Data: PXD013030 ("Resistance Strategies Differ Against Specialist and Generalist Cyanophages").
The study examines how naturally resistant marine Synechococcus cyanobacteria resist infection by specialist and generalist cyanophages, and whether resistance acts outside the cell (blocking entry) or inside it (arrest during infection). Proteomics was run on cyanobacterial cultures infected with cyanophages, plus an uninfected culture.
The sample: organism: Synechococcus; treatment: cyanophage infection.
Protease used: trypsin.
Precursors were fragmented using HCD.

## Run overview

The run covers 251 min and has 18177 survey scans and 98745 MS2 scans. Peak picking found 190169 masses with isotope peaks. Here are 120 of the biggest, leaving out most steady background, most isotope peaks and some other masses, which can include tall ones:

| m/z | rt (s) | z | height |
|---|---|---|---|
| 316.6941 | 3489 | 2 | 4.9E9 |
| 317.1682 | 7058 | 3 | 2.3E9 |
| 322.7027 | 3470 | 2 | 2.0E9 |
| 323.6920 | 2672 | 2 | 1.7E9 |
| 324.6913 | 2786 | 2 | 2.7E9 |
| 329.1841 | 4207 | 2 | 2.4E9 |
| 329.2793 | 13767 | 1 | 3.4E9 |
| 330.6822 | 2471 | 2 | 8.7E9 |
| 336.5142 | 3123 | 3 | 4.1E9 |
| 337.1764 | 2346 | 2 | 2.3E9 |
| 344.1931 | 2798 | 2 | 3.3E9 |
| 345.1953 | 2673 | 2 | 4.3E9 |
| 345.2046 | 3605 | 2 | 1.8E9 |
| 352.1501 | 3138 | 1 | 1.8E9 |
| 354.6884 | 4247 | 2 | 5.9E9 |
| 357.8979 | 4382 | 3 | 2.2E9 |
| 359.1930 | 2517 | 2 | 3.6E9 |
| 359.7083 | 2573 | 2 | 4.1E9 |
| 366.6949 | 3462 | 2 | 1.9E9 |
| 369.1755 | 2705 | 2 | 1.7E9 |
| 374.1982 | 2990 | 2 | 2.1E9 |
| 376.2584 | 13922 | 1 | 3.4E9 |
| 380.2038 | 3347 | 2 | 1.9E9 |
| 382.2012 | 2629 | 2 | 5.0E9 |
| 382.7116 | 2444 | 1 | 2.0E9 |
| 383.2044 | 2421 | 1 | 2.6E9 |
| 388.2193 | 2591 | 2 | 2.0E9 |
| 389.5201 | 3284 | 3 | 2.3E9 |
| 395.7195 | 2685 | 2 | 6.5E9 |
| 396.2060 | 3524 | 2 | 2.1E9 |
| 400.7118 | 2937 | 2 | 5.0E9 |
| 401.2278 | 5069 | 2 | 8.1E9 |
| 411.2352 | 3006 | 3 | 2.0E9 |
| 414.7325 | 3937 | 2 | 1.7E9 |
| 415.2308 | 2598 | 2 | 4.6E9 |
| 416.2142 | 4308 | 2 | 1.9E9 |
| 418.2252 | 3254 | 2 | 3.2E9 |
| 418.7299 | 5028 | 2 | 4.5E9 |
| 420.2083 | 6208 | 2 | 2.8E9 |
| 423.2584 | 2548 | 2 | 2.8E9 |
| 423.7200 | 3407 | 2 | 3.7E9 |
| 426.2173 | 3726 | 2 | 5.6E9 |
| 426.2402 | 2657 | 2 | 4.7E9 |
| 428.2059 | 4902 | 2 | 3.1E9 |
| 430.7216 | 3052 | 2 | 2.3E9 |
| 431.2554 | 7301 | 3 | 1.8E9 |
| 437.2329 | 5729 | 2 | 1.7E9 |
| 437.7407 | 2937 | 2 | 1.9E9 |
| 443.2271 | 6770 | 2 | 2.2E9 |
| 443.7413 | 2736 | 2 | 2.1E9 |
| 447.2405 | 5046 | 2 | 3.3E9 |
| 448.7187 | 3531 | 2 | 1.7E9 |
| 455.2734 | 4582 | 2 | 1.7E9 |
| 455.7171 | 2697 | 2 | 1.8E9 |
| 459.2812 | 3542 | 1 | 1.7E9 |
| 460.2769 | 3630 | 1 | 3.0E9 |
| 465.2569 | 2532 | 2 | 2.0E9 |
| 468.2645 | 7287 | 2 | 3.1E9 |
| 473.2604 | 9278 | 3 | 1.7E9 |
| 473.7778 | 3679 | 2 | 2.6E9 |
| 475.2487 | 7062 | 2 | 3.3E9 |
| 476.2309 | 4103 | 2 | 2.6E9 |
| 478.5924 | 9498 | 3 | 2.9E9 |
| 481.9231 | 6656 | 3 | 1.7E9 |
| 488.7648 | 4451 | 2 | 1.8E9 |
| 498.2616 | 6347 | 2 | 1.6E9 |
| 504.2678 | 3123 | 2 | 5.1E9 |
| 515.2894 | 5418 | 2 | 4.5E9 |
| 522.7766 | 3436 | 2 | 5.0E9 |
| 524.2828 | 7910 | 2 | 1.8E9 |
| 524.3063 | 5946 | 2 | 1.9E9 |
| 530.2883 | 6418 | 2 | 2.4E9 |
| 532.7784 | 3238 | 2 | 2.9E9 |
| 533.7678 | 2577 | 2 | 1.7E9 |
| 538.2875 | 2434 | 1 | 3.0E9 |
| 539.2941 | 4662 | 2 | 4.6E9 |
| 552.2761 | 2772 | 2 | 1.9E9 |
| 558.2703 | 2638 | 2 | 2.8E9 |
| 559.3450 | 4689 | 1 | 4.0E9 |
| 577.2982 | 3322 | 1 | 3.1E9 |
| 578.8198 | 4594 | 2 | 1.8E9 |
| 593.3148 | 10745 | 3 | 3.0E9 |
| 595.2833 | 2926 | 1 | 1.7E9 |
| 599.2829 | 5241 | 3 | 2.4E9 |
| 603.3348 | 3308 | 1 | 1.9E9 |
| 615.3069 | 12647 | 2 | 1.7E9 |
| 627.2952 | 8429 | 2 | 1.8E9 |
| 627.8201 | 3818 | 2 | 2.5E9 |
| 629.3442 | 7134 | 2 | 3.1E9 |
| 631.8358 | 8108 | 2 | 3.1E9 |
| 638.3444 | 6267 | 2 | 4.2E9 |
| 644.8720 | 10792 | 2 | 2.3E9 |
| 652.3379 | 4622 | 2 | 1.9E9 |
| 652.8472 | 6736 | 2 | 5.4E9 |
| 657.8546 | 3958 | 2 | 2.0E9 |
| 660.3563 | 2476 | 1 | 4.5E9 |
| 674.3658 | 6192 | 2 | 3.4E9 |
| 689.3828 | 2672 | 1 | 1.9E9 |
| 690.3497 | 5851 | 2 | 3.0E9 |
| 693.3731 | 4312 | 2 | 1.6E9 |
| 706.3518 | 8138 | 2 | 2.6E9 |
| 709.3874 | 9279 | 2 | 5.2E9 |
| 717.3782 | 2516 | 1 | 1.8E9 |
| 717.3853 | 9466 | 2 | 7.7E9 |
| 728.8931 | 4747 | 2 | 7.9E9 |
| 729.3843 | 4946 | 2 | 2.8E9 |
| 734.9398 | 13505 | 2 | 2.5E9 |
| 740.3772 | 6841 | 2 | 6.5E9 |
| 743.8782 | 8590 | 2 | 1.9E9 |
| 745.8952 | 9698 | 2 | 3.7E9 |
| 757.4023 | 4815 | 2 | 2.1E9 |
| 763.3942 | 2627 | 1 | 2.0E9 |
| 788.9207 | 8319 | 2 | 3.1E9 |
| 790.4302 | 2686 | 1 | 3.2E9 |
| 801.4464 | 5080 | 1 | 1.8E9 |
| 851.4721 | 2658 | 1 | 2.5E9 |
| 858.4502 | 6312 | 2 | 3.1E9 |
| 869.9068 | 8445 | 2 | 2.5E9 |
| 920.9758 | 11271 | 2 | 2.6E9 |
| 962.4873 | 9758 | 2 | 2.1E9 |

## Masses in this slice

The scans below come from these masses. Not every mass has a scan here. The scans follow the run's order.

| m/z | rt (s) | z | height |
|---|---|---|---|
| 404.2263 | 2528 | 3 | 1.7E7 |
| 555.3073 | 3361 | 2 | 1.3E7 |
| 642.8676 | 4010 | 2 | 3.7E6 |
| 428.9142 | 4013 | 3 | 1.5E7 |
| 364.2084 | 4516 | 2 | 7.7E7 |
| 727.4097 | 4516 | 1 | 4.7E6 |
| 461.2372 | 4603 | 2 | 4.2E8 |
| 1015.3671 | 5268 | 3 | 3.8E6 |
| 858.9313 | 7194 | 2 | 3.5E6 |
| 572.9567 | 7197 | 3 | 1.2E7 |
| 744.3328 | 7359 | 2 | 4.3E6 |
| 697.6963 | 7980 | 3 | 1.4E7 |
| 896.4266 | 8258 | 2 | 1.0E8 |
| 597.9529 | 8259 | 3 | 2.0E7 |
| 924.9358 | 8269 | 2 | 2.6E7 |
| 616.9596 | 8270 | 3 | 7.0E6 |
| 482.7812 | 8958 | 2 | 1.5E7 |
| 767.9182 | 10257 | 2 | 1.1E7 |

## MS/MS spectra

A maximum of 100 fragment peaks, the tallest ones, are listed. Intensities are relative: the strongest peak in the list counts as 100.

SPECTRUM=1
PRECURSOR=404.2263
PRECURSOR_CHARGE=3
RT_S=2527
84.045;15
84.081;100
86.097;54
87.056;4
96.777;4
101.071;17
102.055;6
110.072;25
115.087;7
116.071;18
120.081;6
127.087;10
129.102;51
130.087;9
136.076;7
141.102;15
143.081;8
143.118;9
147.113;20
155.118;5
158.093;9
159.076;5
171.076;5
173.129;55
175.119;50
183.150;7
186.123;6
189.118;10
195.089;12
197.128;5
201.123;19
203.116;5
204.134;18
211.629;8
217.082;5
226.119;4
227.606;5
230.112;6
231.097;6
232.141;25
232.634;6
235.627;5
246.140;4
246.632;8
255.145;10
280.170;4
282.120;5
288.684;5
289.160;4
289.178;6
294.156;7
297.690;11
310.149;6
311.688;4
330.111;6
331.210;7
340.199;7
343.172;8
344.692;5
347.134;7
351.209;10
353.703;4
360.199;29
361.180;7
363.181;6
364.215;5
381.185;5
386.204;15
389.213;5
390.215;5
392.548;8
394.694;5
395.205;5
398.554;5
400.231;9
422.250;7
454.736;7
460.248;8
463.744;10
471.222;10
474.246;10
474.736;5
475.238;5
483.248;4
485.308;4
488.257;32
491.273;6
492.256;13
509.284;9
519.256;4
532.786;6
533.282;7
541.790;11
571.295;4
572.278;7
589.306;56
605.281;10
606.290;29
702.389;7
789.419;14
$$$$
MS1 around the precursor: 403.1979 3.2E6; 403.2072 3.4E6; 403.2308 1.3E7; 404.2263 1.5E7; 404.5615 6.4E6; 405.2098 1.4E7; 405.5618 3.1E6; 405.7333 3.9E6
Candidate sequences:
1. KVGHSLTQQGR, very high, 99%
Explained peaks: imm(Q-NH3) at 84.05, imm(K-NH3) at 84.08, imm(L/I) at 86.10, imm(Q) at 101.07, imm(H) at 110.07, y1-NH3 at 158.09, y1 at 175.12, b4-NH3++ at 203.12, b4++ at 211.63, y2 at 232.14, b5-H2O++ at 246.14, b5-NH3++ at 246.63, b5++ at 255.15, int(GHS) at 282.12, int(VGH) at 294.16, b6++ at 311.69, y3-NH3 at 343.17, y3 at 360.20, int(GHSL) at 395.21, p-NH3+++ at 398.55, b4 at 422.25, y8-H2O++ at 454.74, y8++ at 463.74, y9-H2O++ at 483.25, y4 at 488.26, b5-H2O at 491.27, y9++ at 492.26, b5 at 509.28, y10-H2O++ at 532.79, y10++ at 541.79, y5-H2O at 571.30, y5-NH3 at 572.28, y5 at 589.31, y6 at 702.39, y7 at 789.42

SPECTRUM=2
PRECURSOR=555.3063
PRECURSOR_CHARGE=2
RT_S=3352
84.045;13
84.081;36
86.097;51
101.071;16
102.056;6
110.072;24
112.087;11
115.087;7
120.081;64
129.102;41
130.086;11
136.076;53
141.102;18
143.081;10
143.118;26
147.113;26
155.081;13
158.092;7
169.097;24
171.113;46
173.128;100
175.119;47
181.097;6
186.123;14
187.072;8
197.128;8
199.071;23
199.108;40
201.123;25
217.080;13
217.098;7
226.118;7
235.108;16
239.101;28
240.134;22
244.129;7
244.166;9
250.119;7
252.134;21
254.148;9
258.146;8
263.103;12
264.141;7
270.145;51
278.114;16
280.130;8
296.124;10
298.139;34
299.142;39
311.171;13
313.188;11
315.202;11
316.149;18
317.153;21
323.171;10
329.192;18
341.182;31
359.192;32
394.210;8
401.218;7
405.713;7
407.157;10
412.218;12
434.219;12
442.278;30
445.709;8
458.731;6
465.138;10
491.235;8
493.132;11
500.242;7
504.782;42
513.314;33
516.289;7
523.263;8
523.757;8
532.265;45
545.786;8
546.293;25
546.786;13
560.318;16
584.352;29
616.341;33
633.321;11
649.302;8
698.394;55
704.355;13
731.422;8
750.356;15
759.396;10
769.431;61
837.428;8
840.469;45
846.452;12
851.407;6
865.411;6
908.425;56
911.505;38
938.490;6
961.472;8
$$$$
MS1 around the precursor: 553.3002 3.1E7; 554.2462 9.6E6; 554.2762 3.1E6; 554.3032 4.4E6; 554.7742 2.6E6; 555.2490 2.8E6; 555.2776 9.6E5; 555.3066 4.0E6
Candidate sequences:
1. TPAAANAAPVAR, very high, 99%
Explained peaks: imm(R-NH3) at 112.09, y1-NH3 at 158.09, a2 at 171.11, y1 at 175.12, b2-H2O at 181.10, b2 at 199.11, int(PAA) at 240.13, b3-H2O at 252.13, b3 at 270.15, int(PAAA) at 311.17, a4 at 313.19, b4-H2O at 323.17, b4 at 341.18, b5-H2O at 394.21, b5 at 412.22, y4 at 442.28, y11++ at 504.78, y5 at 513.31, y6 at 584.35, y7 at 698.39, y8 at 769.43, y9 at 840.47, b10-H2O at 846.45, y10 at 911.51

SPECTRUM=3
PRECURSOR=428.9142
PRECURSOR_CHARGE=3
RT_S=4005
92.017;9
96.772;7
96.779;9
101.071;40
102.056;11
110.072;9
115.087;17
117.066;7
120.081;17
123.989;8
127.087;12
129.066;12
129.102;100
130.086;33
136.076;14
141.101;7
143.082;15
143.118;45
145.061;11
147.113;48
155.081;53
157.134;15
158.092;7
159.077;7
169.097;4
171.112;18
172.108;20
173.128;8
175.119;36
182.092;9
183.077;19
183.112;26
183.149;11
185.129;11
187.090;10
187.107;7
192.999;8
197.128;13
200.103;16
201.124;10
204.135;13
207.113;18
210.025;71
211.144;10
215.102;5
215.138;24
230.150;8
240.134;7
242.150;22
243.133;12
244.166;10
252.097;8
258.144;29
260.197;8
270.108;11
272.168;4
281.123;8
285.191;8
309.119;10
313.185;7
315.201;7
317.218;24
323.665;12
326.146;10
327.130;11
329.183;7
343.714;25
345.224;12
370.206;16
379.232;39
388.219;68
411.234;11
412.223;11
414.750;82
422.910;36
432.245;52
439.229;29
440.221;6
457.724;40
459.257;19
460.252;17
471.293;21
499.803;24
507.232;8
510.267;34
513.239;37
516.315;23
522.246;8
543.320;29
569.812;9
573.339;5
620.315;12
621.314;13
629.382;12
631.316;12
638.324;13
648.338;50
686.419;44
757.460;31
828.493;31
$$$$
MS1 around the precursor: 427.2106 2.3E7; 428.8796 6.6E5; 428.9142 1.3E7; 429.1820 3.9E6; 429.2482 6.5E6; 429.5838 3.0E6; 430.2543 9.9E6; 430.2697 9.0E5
Candidate sequences:
1. QASGIAAGLKPSGK, very high, 99%
Explained peaks: a1 at 101.07, int(AA-CO) at 115.09, int(SG-CO) at 117.07, int(AG) at 129.07, y1-H2O at 129.10, y1-NH3 at 130.09, int(AA) at 143.08, int(GI-CO) at 143.12, int(SG) at 145.06, y1 at 147.11, int(IA-CO) at 157.13, int(AS) at 159.08, int(GI) at 171.11, a2 at 172.11, b2-H2O at 182.09, b2-NH3 at 183.08, int(IA) at 185.13, y2-NH3 at 187.11, b2 at 200.10, y2 at 204.14, int(SGI-H2O) at 240.13, int(GIA) at 242.15, int(SGI) at 258.14, b3-NH3 at 270.11, int(KPS) at 313.19, y6++ at 315.20, b4-H2O at 326.15, b4-NH3 at 327.13, int(ASGI) at 329.18, y7++ at 343.71, y4-H2O at 370.21, y8++ at 379.23, y4 at 388.22, y9++ at 414.75, p-H2O+++ at 422.91, b5-H2O at 439.23, y10++ at 471.29, y11++ at 499.80, b6-H2O at 510.27, y5 at 516.32, y12++ at 543.32, b13++ at 569.81, b8-H2O at 638.32, y7 at 686.42, y8 at 757.46, y9 at 828.49

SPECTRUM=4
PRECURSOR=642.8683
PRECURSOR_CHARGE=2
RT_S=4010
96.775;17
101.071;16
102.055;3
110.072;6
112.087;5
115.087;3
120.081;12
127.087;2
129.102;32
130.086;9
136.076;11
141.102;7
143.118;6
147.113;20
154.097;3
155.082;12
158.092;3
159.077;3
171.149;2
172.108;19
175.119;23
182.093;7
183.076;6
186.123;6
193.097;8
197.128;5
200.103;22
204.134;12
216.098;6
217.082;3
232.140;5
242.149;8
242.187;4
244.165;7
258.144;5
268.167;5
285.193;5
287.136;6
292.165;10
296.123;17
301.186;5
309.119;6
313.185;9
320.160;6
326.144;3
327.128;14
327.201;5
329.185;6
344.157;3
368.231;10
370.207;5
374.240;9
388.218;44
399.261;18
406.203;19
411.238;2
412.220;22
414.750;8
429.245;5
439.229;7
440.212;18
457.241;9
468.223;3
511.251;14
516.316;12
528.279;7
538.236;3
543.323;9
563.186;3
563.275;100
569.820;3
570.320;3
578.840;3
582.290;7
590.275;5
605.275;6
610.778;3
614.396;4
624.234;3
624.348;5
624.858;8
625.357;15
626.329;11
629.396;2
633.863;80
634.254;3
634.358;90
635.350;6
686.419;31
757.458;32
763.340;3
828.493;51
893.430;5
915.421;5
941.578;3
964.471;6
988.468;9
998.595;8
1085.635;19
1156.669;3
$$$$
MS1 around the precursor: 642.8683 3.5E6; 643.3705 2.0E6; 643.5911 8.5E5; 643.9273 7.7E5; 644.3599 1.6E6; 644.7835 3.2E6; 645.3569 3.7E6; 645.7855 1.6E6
The same neutral mass as scan 3, in a different charge state and at about the same time. Shared peaks include scan 3's y2, y4, y5, y7, y8, y9, y9++ and y12++.
Candidate sequences:
1. QASGIAAGLKPSGK, very high, 99%
Explained peaks: a1 at 101.07, y1-H2O at 129.10, y1-NH3 at 130.09, y1 at 147.11, int(AS) at 159.08, a2 at 172.11, b2-H2O at 182.09, b2-NH3 at 183.08, y2-H2O at 186.12, b2 at 200.10, y2 at 204.13, int(ASG) at 216.10, int(GIA) at 242.15, int(LK) at 242.19, int(SGI) at 258.14, b3 at 287.14, int(KPS) at 313.19, b4-H2O at 326.14, b4-NH3 at 327.13, int(ASGI) at 329.19, b4 at 344.16, y4-H2O at 370.21, y4 at 388.22, y9++ at 414.75, a5 at 429.25, b5-H2O at 439.23, b5-NH3 at 440.21, b5 at 457.24, b6-NH3 at 511.25, y5 at 516.32, b6 at 528.28, y12++ at 543.32, b13++ at 569.82, y13-NH3++ at 570.32, y13++ at 578.84, b7-NH3 at 582.29, y6 at 629.40, p-H2O++ at 633.86, p-NH3++ at 634.36, y7 at 686.42, y8 at 757.46, y9 at 828.49, y10 at 941.58, y11 at 998.60, y12 at 1085.64, y13 at 1156.67

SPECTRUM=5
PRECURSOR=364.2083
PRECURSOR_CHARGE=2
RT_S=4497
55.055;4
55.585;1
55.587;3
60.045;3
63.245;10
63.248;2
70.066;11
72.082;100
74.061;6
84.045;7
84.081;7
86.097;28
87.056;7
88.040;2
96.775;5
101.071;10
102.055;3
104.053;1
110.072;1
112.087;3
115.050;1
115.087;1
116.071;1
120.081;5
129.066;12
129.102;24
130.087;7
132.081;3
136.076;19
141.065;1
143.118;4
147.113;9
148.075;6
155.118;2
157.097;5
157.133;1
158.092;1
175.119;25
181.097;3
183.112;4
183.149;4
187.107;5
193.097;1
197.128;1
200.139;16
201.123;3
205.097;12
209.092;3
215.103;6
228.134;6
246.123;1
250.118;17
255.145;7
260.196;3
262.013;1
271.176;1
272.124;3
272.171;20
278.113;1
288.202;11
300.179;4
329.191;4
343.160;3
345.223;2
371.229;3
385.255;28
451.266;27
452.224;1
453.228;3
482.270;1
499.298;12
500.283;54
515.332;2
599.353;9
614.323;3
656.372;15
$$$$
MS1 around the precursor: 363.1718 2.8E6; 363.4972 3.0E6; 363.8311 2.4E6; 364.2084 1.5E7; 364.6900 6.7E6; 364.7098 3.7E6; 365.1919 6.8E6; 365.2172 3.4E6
Candidate sequences:
1. AGVDIPR, very high, 99%
Explained peaks: imm(P) at 70.07, imm(V) at 72.08, imm(L/I) at 86.10, imm(D) at 88.04, a2 at 101.07, imm(R-NH3) at 112.09, b2 at 129.07, int(GV-CO) at 129.10, int(GV) at 157.10, y1-NH3 at 158.09, y1 at 175.12, int(VD-CO) at 187.11, a3 at 200.14, int(VD) at 215.10, b3 at 228.13, y2-NH3 at 255.15, int(GVD) at 272.12, y2 at 272.17, y5++ at 300.18, b4 at 343.16, y3 at 385.26, y4-H2O at 482.27, y4 at 500.28, y5 at 599.35, y6 at 656.37

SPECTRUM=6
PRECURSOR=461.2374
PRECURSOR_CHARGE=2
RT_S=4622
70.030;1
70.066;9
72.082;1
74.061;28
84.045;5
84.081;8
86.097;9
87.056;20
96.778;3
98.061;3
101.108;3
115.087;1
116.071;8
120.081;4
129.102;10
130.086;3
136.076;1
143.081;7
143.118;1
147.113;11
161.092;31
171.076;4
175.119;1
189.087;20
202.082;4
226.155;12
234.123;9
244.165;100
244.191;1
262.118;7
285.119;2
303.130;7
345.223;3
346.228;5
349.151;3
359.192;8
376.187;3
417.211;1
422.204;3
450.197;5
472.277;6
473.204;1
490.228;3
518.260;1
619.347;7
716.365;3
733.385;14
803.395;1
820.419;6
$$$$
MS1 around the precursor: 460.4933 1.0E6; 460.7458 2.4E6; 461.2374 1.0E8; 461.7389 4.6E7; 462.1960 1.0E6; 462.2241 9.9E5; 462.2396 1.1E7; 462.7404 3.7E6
Candidate sequences:
1. TSNFIDPK, very high, 98%
Explained peaks: imm(P) at 70.07, a1 at 74.06, imm(K-NH3) at 84.08, imm(L/I) at 86.10, imm(N) at 87.06, imm(K) at 101.11, imm(F) at 120.08, y1-H2O at 129.10, y1-NH3 at 130.09, y1 at 147.11, a2 at 161.09, b2-H2O at 171.08, b2 at 189.09, int(SN) at 202.08, y2-H2O at 226.16, int(NF-CO) at 234.12, y2 at 244.17, int(NF) at 262.12, b3-H2O at 285.12, b3 at 303.13, int(SNF) at 349.15, y3 at 359.19, int(FID) at 376.19, a4 at 422.20, b4 at 450.20, y4 at 472.28, int(NFID) at 490.23, y5 at 619.35, y6-NH3 at 716.37, y6 at 733.39, y7-NH3 at 803.40, y7 at 820.42

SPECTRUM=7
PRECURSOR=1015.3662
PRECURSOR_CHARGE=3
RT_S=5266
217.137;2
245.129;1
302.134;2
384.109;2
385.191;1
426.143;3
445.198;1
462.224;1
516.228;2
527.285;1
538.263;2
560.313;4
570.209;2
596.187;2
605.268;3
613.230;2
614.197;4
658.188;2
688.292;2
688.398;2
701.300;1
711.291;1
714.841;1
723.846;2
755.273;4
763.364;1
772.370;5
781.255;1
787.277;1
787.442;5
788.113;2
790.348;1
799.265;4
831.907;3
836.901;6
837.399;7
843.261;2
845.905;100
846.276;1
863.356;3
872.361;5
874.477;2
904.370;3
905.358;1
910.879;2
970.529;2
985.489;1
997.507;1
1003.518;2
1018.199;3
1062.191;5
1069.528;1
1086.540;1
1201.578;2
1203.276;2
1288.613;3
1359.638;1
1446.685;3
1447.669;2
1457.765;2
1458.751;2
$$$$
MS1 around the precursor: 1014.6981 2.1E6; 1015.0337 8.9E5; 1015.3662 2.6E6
Candidate sequences: no reliable match

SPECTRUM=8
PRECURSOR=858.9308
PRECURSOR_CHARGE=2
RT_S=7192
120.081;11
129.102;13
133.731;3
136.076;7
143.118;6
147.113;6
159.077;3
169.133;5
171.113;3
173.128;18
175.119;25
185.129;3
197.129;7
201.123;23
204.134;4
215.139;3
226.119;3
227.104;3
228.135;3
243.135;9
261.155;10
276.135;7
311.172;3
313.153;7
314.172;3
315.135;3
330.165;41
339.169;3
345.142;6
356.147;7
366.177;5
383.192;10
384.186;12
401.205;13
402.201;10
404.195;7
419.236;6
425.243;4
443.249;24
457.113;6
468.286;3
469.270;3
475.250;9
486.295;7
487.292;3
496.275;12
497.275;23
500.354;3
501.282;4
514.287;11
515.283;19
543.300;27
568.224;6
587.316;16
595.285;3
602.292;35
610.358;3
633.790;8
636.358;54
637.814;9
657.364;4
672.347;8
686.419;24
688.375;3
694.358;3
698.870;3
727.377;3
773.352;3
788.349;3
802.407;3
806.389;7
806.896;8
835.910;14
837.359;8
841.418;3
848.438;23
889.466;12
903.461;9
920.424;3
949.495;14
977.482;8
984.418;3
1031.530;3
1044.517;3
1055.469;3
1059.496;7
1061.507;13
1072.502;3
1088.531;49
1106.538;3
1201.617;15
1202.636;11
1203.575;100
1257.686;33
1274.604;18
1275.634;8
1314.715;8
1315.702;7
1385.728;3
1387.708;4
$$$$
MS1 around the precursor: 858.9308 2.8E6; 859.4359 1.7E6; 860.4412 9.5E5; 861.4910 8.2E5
Candidate sequences:
1. SIELAPEEPDPHLNR, very high, 99%
Explained peaks: a2 at 173.13, y1 at 175.12, int(LA) at 185.13, b2 at 201.12, int(IE-CO) at 215.14, int(PE) at 227.10, int(LN) at 228.14, int(IE) at 243.14, int(ELA) at 314.17, b3 at 330.17, int(PEE) at 356.15, b4-H2O at 425.24, b4 at 443.25, a5 at 486.30, b5-H2O at 496.28, b5 at 514.29, int(PEEPD) at 568.22, y10++ at 602.29, y5 at 636.36, y11++ at 637.81, y12++ at 694.36, y14-NH3++ at 806.90, y7 at 848.44, y8 at 977.48, y9-H2O at 1088.53, y9 at 1106.54, y10 at 1203.58, y11 at 1274.60, y12 at 1387.71

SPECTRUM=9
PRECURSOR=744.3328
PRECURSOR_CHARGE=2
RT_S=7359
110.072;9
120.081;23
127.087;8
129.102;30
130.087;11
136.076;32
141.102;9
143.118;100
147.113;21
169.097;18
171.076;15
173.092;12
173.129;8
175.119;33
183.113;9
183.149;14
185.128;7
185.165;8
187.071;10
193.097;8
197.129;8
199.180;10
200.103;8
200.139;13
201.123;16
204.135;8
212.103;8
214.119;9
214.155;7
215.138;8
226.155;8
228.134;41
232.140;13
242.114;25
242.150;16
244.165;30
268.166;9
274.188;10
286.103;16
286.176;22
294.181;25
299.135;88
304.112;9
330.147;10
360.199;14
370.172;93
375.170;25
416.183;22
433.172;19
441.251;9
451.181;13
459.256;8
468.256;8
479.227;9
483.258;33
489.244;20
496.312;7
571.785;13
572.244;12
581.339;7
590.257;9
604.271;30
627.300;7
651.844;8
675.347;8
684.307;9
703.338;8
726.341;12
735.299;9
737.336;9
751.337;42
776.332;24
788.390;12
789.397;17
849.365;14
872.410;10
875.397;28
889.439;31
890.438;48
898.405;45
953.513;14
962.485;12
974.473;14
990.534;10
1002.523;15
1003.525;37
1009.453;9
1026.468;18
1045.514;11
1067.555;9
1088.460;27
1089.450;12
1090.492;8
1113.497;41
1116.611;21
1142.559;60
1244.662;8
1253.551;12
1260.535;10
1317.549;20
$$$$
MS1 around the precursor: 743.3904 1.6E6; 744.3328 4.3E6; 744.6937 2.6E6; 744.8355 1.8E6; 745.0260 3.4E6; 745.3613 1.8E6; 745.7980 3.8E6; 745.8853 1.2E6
Candidate sequences:
1. (+57.02)-LGM(+15.99)SQFFDEQGR, high, 90%
Explained peaks: imm(F) at 120.08, a1 at 143.12, y1 at 175.12, a2 at 200.14, b2 at 228.13, y2 at 232.14, y3 at 360.20, b3 at 375.17, y4 at 489.24, b5-H2O at 572.24, b5 at 590.26, y5 at 604.27, b6 at 737.34, y6 at 751.34, y7 at 898.41, y8 at 1026.47, y9 at 1113.50, y11-CH4SO at 1253.55, y10 at 1260.54, y11 at 1317.55

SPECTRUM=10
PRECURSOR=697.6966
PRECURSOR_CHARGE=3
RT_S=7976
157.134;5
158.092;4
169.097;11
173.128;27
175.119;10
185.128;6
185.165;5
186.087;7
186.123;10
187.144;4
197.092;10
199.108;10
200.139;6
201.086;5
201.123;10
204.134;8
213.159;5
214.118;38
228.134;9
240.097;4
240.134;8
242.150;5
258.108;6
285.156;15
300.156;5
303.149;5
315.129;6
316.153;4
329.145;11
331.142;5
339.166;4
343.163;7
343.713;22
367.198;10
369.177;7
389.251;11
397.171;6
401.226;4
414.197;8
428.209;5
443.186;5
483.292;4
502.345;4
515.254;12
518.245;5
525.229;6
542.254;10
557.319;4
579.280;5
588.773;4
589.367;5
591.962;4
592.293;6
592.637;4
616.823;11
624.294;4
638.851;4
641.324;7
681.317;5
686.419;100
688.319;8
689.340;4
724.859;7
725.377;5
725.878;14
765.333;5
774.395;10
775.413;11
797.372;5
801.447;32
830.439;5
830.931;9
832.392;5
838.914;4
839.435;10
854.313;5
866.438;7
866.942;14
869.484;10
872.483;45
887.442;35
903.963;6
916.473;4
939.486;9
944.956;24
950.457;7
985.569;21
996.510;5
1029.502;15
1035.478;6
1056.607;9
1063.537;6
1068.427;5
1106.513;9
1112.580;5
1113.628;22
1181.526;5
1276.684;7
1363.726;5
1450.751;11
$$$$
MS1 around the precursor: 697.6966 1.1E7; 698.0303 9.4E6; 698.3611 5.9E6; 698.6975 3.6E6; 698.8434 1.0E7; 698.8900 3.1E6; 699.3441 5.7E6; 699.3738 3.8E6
Candidate sequences:
1. VNAEQVSSYGALADPSLK(+57.02)GK, moderate, 70%
Explained peaks: int(AL-CO) at 157.13, int(NA-CO) at 158.09, int(SL-CO) at 173.13, int(AL) at 185.13, int(NA) at 186.09, a2 at 186.12, b2-NH3 at 197.09, int(QV-CO) at 200.14, int(AE) at 201.09, int(SL) at 201.12, y2 at 204.13, b2 at 214.12, int(QV) at 228.13, int(EQ-H2O) at 240.10, int(GAL) at 242.15, int(EQ) at 258.11, b3 at 285.16, int(LAD) at 300.16, int(NAE) at 315.13, int(AEQ) at 329.15, y6++ at 343.71, y3 at 389.25, b4-NH3 at 397.17, y7++ at 401.23, b4 at 414.20, int(NAEQ) at 443.19, int(PSLK(+57.02)) at 483.29, b5-NH3 at 525.23, b5 at 542.25, y11++ at 557.32, y5 at 589.37, b6-NH3 at 624.29, y12++ at 638.85, b6 at 641.32, y6 at 686.42, y14++ at 725.88, y15++ at 775.41, b8-H2O at 797.37, y7 at 801.45, y16-H2O++ at 830.44, y16-NH3++ at 830.93, y16++ at 839.44, y8 at 872.48, y17++ at 903.96, y18++ at 939.49, y9 at 985.57, y19++ at 996.51, b10 at 1035.48, y10 at 1056.61, b11 at 1106.51, y11 at 1113.63, y12 at 1276.68, y13 at 1363.73, y14 at 1450.75

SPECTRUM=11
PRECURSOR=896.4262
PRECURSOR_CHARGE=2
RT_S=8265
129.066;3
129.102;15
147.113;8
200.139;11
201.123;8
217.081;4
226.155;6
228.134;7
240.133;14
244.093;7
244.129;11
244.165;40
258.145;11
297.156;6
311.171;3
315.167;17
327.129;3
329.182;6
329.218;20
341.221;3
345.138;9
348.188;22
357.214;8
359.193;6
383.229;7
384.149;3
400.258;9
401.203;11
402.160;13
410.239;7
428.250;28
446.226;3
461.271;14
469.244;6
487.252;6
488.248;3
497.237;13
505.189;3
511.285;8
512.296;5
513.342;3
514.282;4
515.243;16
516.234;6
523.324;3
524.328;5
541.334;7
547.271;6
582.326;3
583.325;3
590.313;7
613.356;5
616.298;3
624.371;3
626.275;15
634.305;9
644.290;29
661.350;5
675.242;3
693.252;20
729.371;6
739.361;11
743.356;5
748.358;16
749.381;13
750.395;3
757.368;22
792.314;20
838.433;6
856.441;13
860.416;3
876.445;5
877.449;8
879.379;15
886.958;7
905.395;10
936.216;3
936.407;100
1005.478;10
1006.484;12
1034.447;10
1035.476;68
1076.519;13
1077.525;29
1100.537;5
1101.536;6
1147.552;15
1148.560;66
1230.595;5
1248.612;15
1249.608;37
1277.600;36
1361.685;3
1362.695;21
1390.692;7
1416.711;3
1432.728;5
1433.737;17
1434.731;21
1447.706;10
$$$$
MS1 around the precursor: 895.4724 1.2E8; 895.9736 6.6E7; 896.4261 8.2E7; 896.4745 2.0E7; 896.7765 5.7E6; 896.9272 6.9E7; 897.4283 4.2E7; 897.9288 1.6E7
Candidate sequences:
1. GADTGLEIVGMNSTSDPK, very high, 99%
Explained peaks: b2 at 129.07, y1-H2O at 129.10, y1 at 147.11, int(DT) at 217.08, y2-H2O at 226.16, b3 at 244.09, y2 at 244.17, b4-H2O at 327.13, b4 at 345.14, y3 at 359.19, b5-H2O at 384.15, int(TGLE) at 401.20, b5 at 402.16, y4 at 446.23, a6 at 487.25, b6-H2O at 497.24, b6 at 515.24, y5 at 547.27, y6-H2O at 616.30, b7-H2O at 626.28, y6 at 634.31, b7 at 644.29, b8-H2O at 739.36, y7 at 748.36, b8 at 757.37, b9-H2O at 838.43, b9 at 856.44, y8 at 879.38, y9 at 936.41, y10 at 1035.48, y11 at 1148.56, y12 at 1277.60, y13 at 1390.69, y14 at 1447.71

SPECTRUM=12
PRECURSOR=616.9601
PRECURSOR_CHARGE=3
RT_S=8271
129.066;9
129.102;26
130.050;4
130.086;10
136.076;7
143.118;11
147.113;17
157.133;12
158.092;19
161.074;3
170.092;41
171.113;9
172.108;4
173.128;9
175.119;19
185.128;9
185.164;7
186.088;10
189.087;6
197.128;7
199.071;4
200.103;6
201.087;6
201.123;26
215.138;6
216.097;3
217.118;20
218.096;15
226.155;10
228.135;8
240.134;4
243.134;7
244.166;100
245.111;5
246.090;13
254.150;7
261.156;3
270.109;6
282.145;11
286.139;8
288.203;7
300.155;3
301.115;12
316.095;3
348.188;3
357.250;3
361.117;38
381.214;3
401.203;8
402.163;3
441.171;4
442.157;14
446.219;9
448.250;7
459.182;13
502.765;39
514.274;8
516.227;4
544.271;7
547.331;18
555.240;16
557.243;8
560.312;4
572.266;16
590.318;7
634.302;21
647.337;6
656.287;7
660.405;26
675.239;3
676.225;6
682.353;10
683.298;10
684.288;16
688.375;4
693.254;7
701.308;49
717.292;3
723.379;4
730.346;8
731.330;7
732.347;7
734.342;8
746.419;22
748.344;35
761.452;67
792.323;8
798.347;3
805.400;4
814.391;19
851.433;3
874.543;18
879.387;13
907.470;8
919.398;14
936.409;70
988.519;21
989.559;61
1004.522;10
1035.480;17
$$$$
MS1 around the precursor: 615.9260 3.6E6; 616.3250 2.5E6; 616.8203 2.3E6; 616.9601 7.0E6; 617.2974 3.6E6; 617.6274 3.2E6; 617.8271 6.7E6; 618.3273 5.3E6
Compared with scan 11, the neutral mass is about 57.02 Da heavier. The peaks in common include that scan's y1, y2, y4, y6, y7, y8, y9 and y10. Shifted by that mass: scan 11's b2 to 186.09, b3 to 301.12, b4 to 402.16, b5 to 459.18, b6 to 572.27.
Candidate sequences:
1. (+57.02)-GADTGLEIVGMNSTSDPK, moderate, 65%
Explained peaks: y1-H2O at 129.10, y1-NH3 at 130.09, y1 at 147.11, a2 at 158.09, b2 at 186.09, y2-H2O at 226.16, y2 at 244.17, int(GLE-H2O) at 282.15, int(GLE) at 300.16, b3 at 301.12, int(TGLE) at 401.20, b4 at 402.16, b5-H2O at 441.17, y4 at 446.22, b5 at 459.18, a6 at 544.27, b6 at 572.27, y6 at 634.30, b7-H2O at 683.30, b7 at 701.31, y7-H2O at 730.35, y7-NH3 at 731.33, y7 at 748.34, b8 at 814.39, y8 at 879.39, y9 at 936.41, y10 at 1035.48

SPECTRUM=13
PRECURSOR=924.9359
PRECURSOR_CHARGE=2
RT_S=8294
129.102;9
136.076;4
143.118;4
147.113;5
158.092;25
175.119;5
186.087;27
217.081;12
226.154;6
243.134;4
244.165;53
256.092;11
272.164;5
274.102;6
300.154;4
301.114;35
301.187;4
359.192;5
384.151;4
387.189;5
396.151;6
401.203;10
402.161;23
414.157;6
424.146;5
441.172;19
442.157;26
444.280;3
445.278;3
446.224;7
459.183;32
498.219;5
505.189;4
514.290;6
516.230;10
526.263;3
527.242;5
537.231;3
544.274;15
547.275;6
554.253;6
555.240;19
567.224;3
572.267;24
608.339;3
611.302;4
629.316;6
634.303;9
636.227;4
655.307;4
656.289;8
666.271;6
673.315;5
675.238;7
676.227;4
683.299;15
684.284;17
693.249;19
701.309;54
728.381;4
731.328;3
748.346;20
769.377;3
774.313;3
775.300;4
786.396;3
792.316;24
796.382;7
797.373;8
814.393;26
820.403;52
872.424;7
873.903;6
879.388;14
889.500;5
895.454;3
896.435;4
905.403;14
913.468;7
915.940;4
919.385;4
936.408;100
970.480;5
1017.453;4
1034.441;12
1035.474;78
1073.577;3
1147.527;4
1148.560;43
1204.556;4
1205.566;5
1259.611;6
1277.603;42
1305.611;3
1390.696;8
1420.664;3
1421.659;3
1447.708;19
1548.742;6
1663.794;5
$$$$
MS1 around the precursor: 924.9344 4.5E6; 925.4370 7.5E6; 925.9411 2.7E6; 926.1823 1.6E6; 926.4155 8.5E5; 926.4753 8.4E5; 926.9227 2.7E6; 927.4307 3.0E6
Candidate sequences: not identified

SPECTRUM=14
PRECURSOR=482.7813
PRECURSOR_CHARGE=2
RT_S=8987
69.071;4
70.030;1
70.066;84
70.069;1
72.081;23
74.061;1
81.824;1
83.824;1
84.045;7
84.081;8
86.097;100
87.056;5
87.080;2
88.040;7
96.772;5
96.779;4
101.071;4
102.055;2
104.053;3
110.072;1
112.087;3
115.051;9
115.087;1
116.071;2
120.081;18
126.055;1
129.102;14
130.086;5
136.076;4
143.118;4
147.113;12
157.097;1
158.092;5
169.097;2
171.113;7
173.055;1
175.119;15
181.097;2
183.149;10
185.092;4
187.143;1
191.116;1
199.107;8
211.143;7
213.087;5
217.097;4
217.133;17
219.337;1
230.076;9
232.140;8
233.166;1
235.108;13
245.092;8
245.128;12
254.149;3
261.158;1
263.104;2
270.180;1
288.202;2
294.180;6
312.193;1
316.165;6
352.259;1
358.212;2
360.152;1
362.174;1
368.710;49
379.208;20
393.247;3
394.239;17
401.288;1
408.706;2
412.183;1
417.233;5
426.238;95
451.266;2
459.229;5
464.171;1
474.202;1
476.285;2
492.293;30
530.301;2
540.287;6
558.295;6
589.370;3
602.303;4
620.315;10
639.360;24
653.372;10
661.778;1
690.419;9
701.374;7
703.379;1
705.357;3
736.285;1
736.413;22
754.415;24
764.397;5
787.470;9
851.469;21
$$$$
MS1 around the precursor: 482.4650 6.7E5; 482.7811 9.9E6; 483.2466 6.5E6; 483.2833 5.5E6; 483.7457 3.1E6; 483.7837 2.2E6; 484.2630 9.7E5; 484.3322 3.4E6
Candidate sequences:
1. IPTLM(+15.99)VFK, very high, 99%
Explained peaks: imm(P) at 70.07, imm(V) at 72.08, imm(T) at 74.06, imm(K-NH3) at 84.08, imm(L/I) at 86.10, imm(M) at 104.05, imm(F) at 120.08, y1-H2O at 129.10, y1-NH3 at 130.09, y1 at 147.11, int(PT-CO) at 171.11, int(PT-H2O) at 181.10, a2 at 183.15, int(PT) at 199.11, b2 at 211.14, y2 at 294.18, b3 at 312.19, int(TLM(+15.99)) at 362.17, y6-H2O++ at 368.71, y3 at 393.25, y7-CH4SO++ at 394.24, y7-H2O++ at 417.23, y7++ at 426.24, int(PTLM(+15.99)) at 459.23, y4-CH4SO at 476.29, y4 at 540.29, int(PTLM(+15.99)V) at 558.30, y5-CH4SO at 589.37, y5 at 653.37, y6-CH4SO at 690.42, y6-H2O at 736.41, y6 at 754.42, y7-CH4SO at 787.47, y7 at 851.47

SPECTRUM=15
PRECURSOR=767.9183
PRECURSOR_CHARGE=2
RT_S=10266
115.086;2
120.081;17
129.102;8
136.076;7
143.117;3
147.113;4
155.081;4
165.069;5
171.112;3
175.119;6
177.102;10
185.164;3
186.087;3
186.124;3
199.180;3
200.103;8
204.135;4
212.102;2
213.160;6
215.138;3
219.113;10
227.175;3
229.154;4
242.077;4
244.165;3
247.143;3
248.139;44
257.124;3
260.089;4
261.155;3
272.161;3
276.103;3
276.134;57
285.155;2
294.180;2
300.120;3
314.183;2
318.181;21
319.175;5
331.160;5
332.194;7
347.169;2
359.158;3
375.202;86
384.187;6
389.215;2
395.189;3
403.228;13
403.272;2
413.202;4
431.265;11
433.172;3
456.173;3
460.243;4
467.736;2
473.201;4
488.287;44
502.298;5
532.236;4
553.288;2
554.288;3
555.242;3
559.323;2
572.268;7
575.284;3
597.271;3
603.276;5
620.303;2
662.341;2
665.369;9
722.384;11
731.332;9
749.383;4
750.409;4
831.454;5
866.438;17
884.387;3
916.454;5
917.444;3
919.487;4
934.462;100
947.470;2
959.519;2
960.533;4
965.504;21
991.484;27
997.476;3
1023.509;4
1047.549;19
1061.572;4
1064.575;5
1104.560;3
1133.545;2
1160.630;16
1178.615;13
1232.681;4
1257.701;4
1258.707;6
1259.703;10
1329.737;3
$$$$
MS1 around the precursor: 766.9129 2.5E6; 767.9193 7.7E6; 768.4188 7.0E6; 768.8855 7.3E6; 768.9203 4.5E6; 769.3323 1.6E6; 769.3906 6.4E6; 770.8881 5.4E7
Candidate sequences:
1. (+57.02)-AFVLIPDGYVAQGK, moderate, 75%
Explained peaks: imm(F) at 120.08, y1-H2O at 129.10, imm(Y) at 136.08, int(VA-CO) at 143.12, y1 at 147.11, int(VA) at 171.11, int(VL-CO) at 185.16, int(QG) at 186.09, y2-H2O at 186.12, int(LI-CO) at 199.18, int(AQ) at 200.10, y2 at 204.14, int(VL) at 213.16, int(LI) at 227.18, int(FV) at 247.14, a2 at 248.14, int(AQG) at 257.12, b2 at 276.13, y3-H2O at 314.18, y3 at 332.19, b3 at 375.20, y4 at 403.23, int(PDGY) at 433.17, y9++ at 467.74, b4 at 488.29, y5 at 502.30, int(PDGYV) at 532.24, int(PDGYVA) at 603.28, y7 at 722.38, y9-H2O at 916.45, y9-NH3 at 917.44, y9 at 934.46, y10 at 1047.55, y11 at 1160.63, y12 at 1259.70

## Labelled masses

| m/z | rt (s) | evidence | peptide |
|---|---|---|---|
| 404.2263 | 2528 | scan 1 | KVGHSLTQQGR |
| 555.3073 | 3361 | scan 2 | TPAAANAAPVAR |
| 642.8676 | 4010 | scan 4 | QASGIAAGLKPSGK |
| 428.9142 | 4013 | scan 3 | QASGIAAGLKPSGK |
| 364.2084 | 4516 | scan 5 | AGVDIPR |
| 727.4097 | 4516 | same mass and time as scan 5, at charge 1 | AGVDIPR |
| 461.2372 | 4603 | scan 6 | TSNFIDPK |
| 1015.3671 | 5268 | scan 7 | unlabelled |
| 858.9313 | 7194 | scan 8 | SIELAPEEPDPHLNR |
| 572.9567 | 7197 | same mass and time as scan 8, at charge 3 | SIELAPEEPDPHLNR |
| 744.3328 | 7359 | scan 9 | (+57.02)-LGM(+15.99)SQFFDEQGR |
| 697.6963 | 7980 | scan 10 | VNAEQVSSYGALADPSLK(+57.02)GK (uncertain) |
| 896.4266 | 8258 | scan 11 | GADTGLEIVGMNSTSDPK |
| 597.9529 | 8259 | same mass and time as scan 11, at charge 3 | GADTGLEIVGMNSTSDPK |
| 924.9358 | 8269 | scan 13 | unlabelled |
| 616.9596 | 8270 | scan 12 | (+57.02)-GADTGLEIVGMNSTSDPK (uncertain) |
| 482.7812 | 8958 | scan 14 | IPTLM(+15.99)VFK |
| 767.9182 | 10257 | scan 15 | (+57.02)-AFVLIPDGYVAQGK (uncertain) |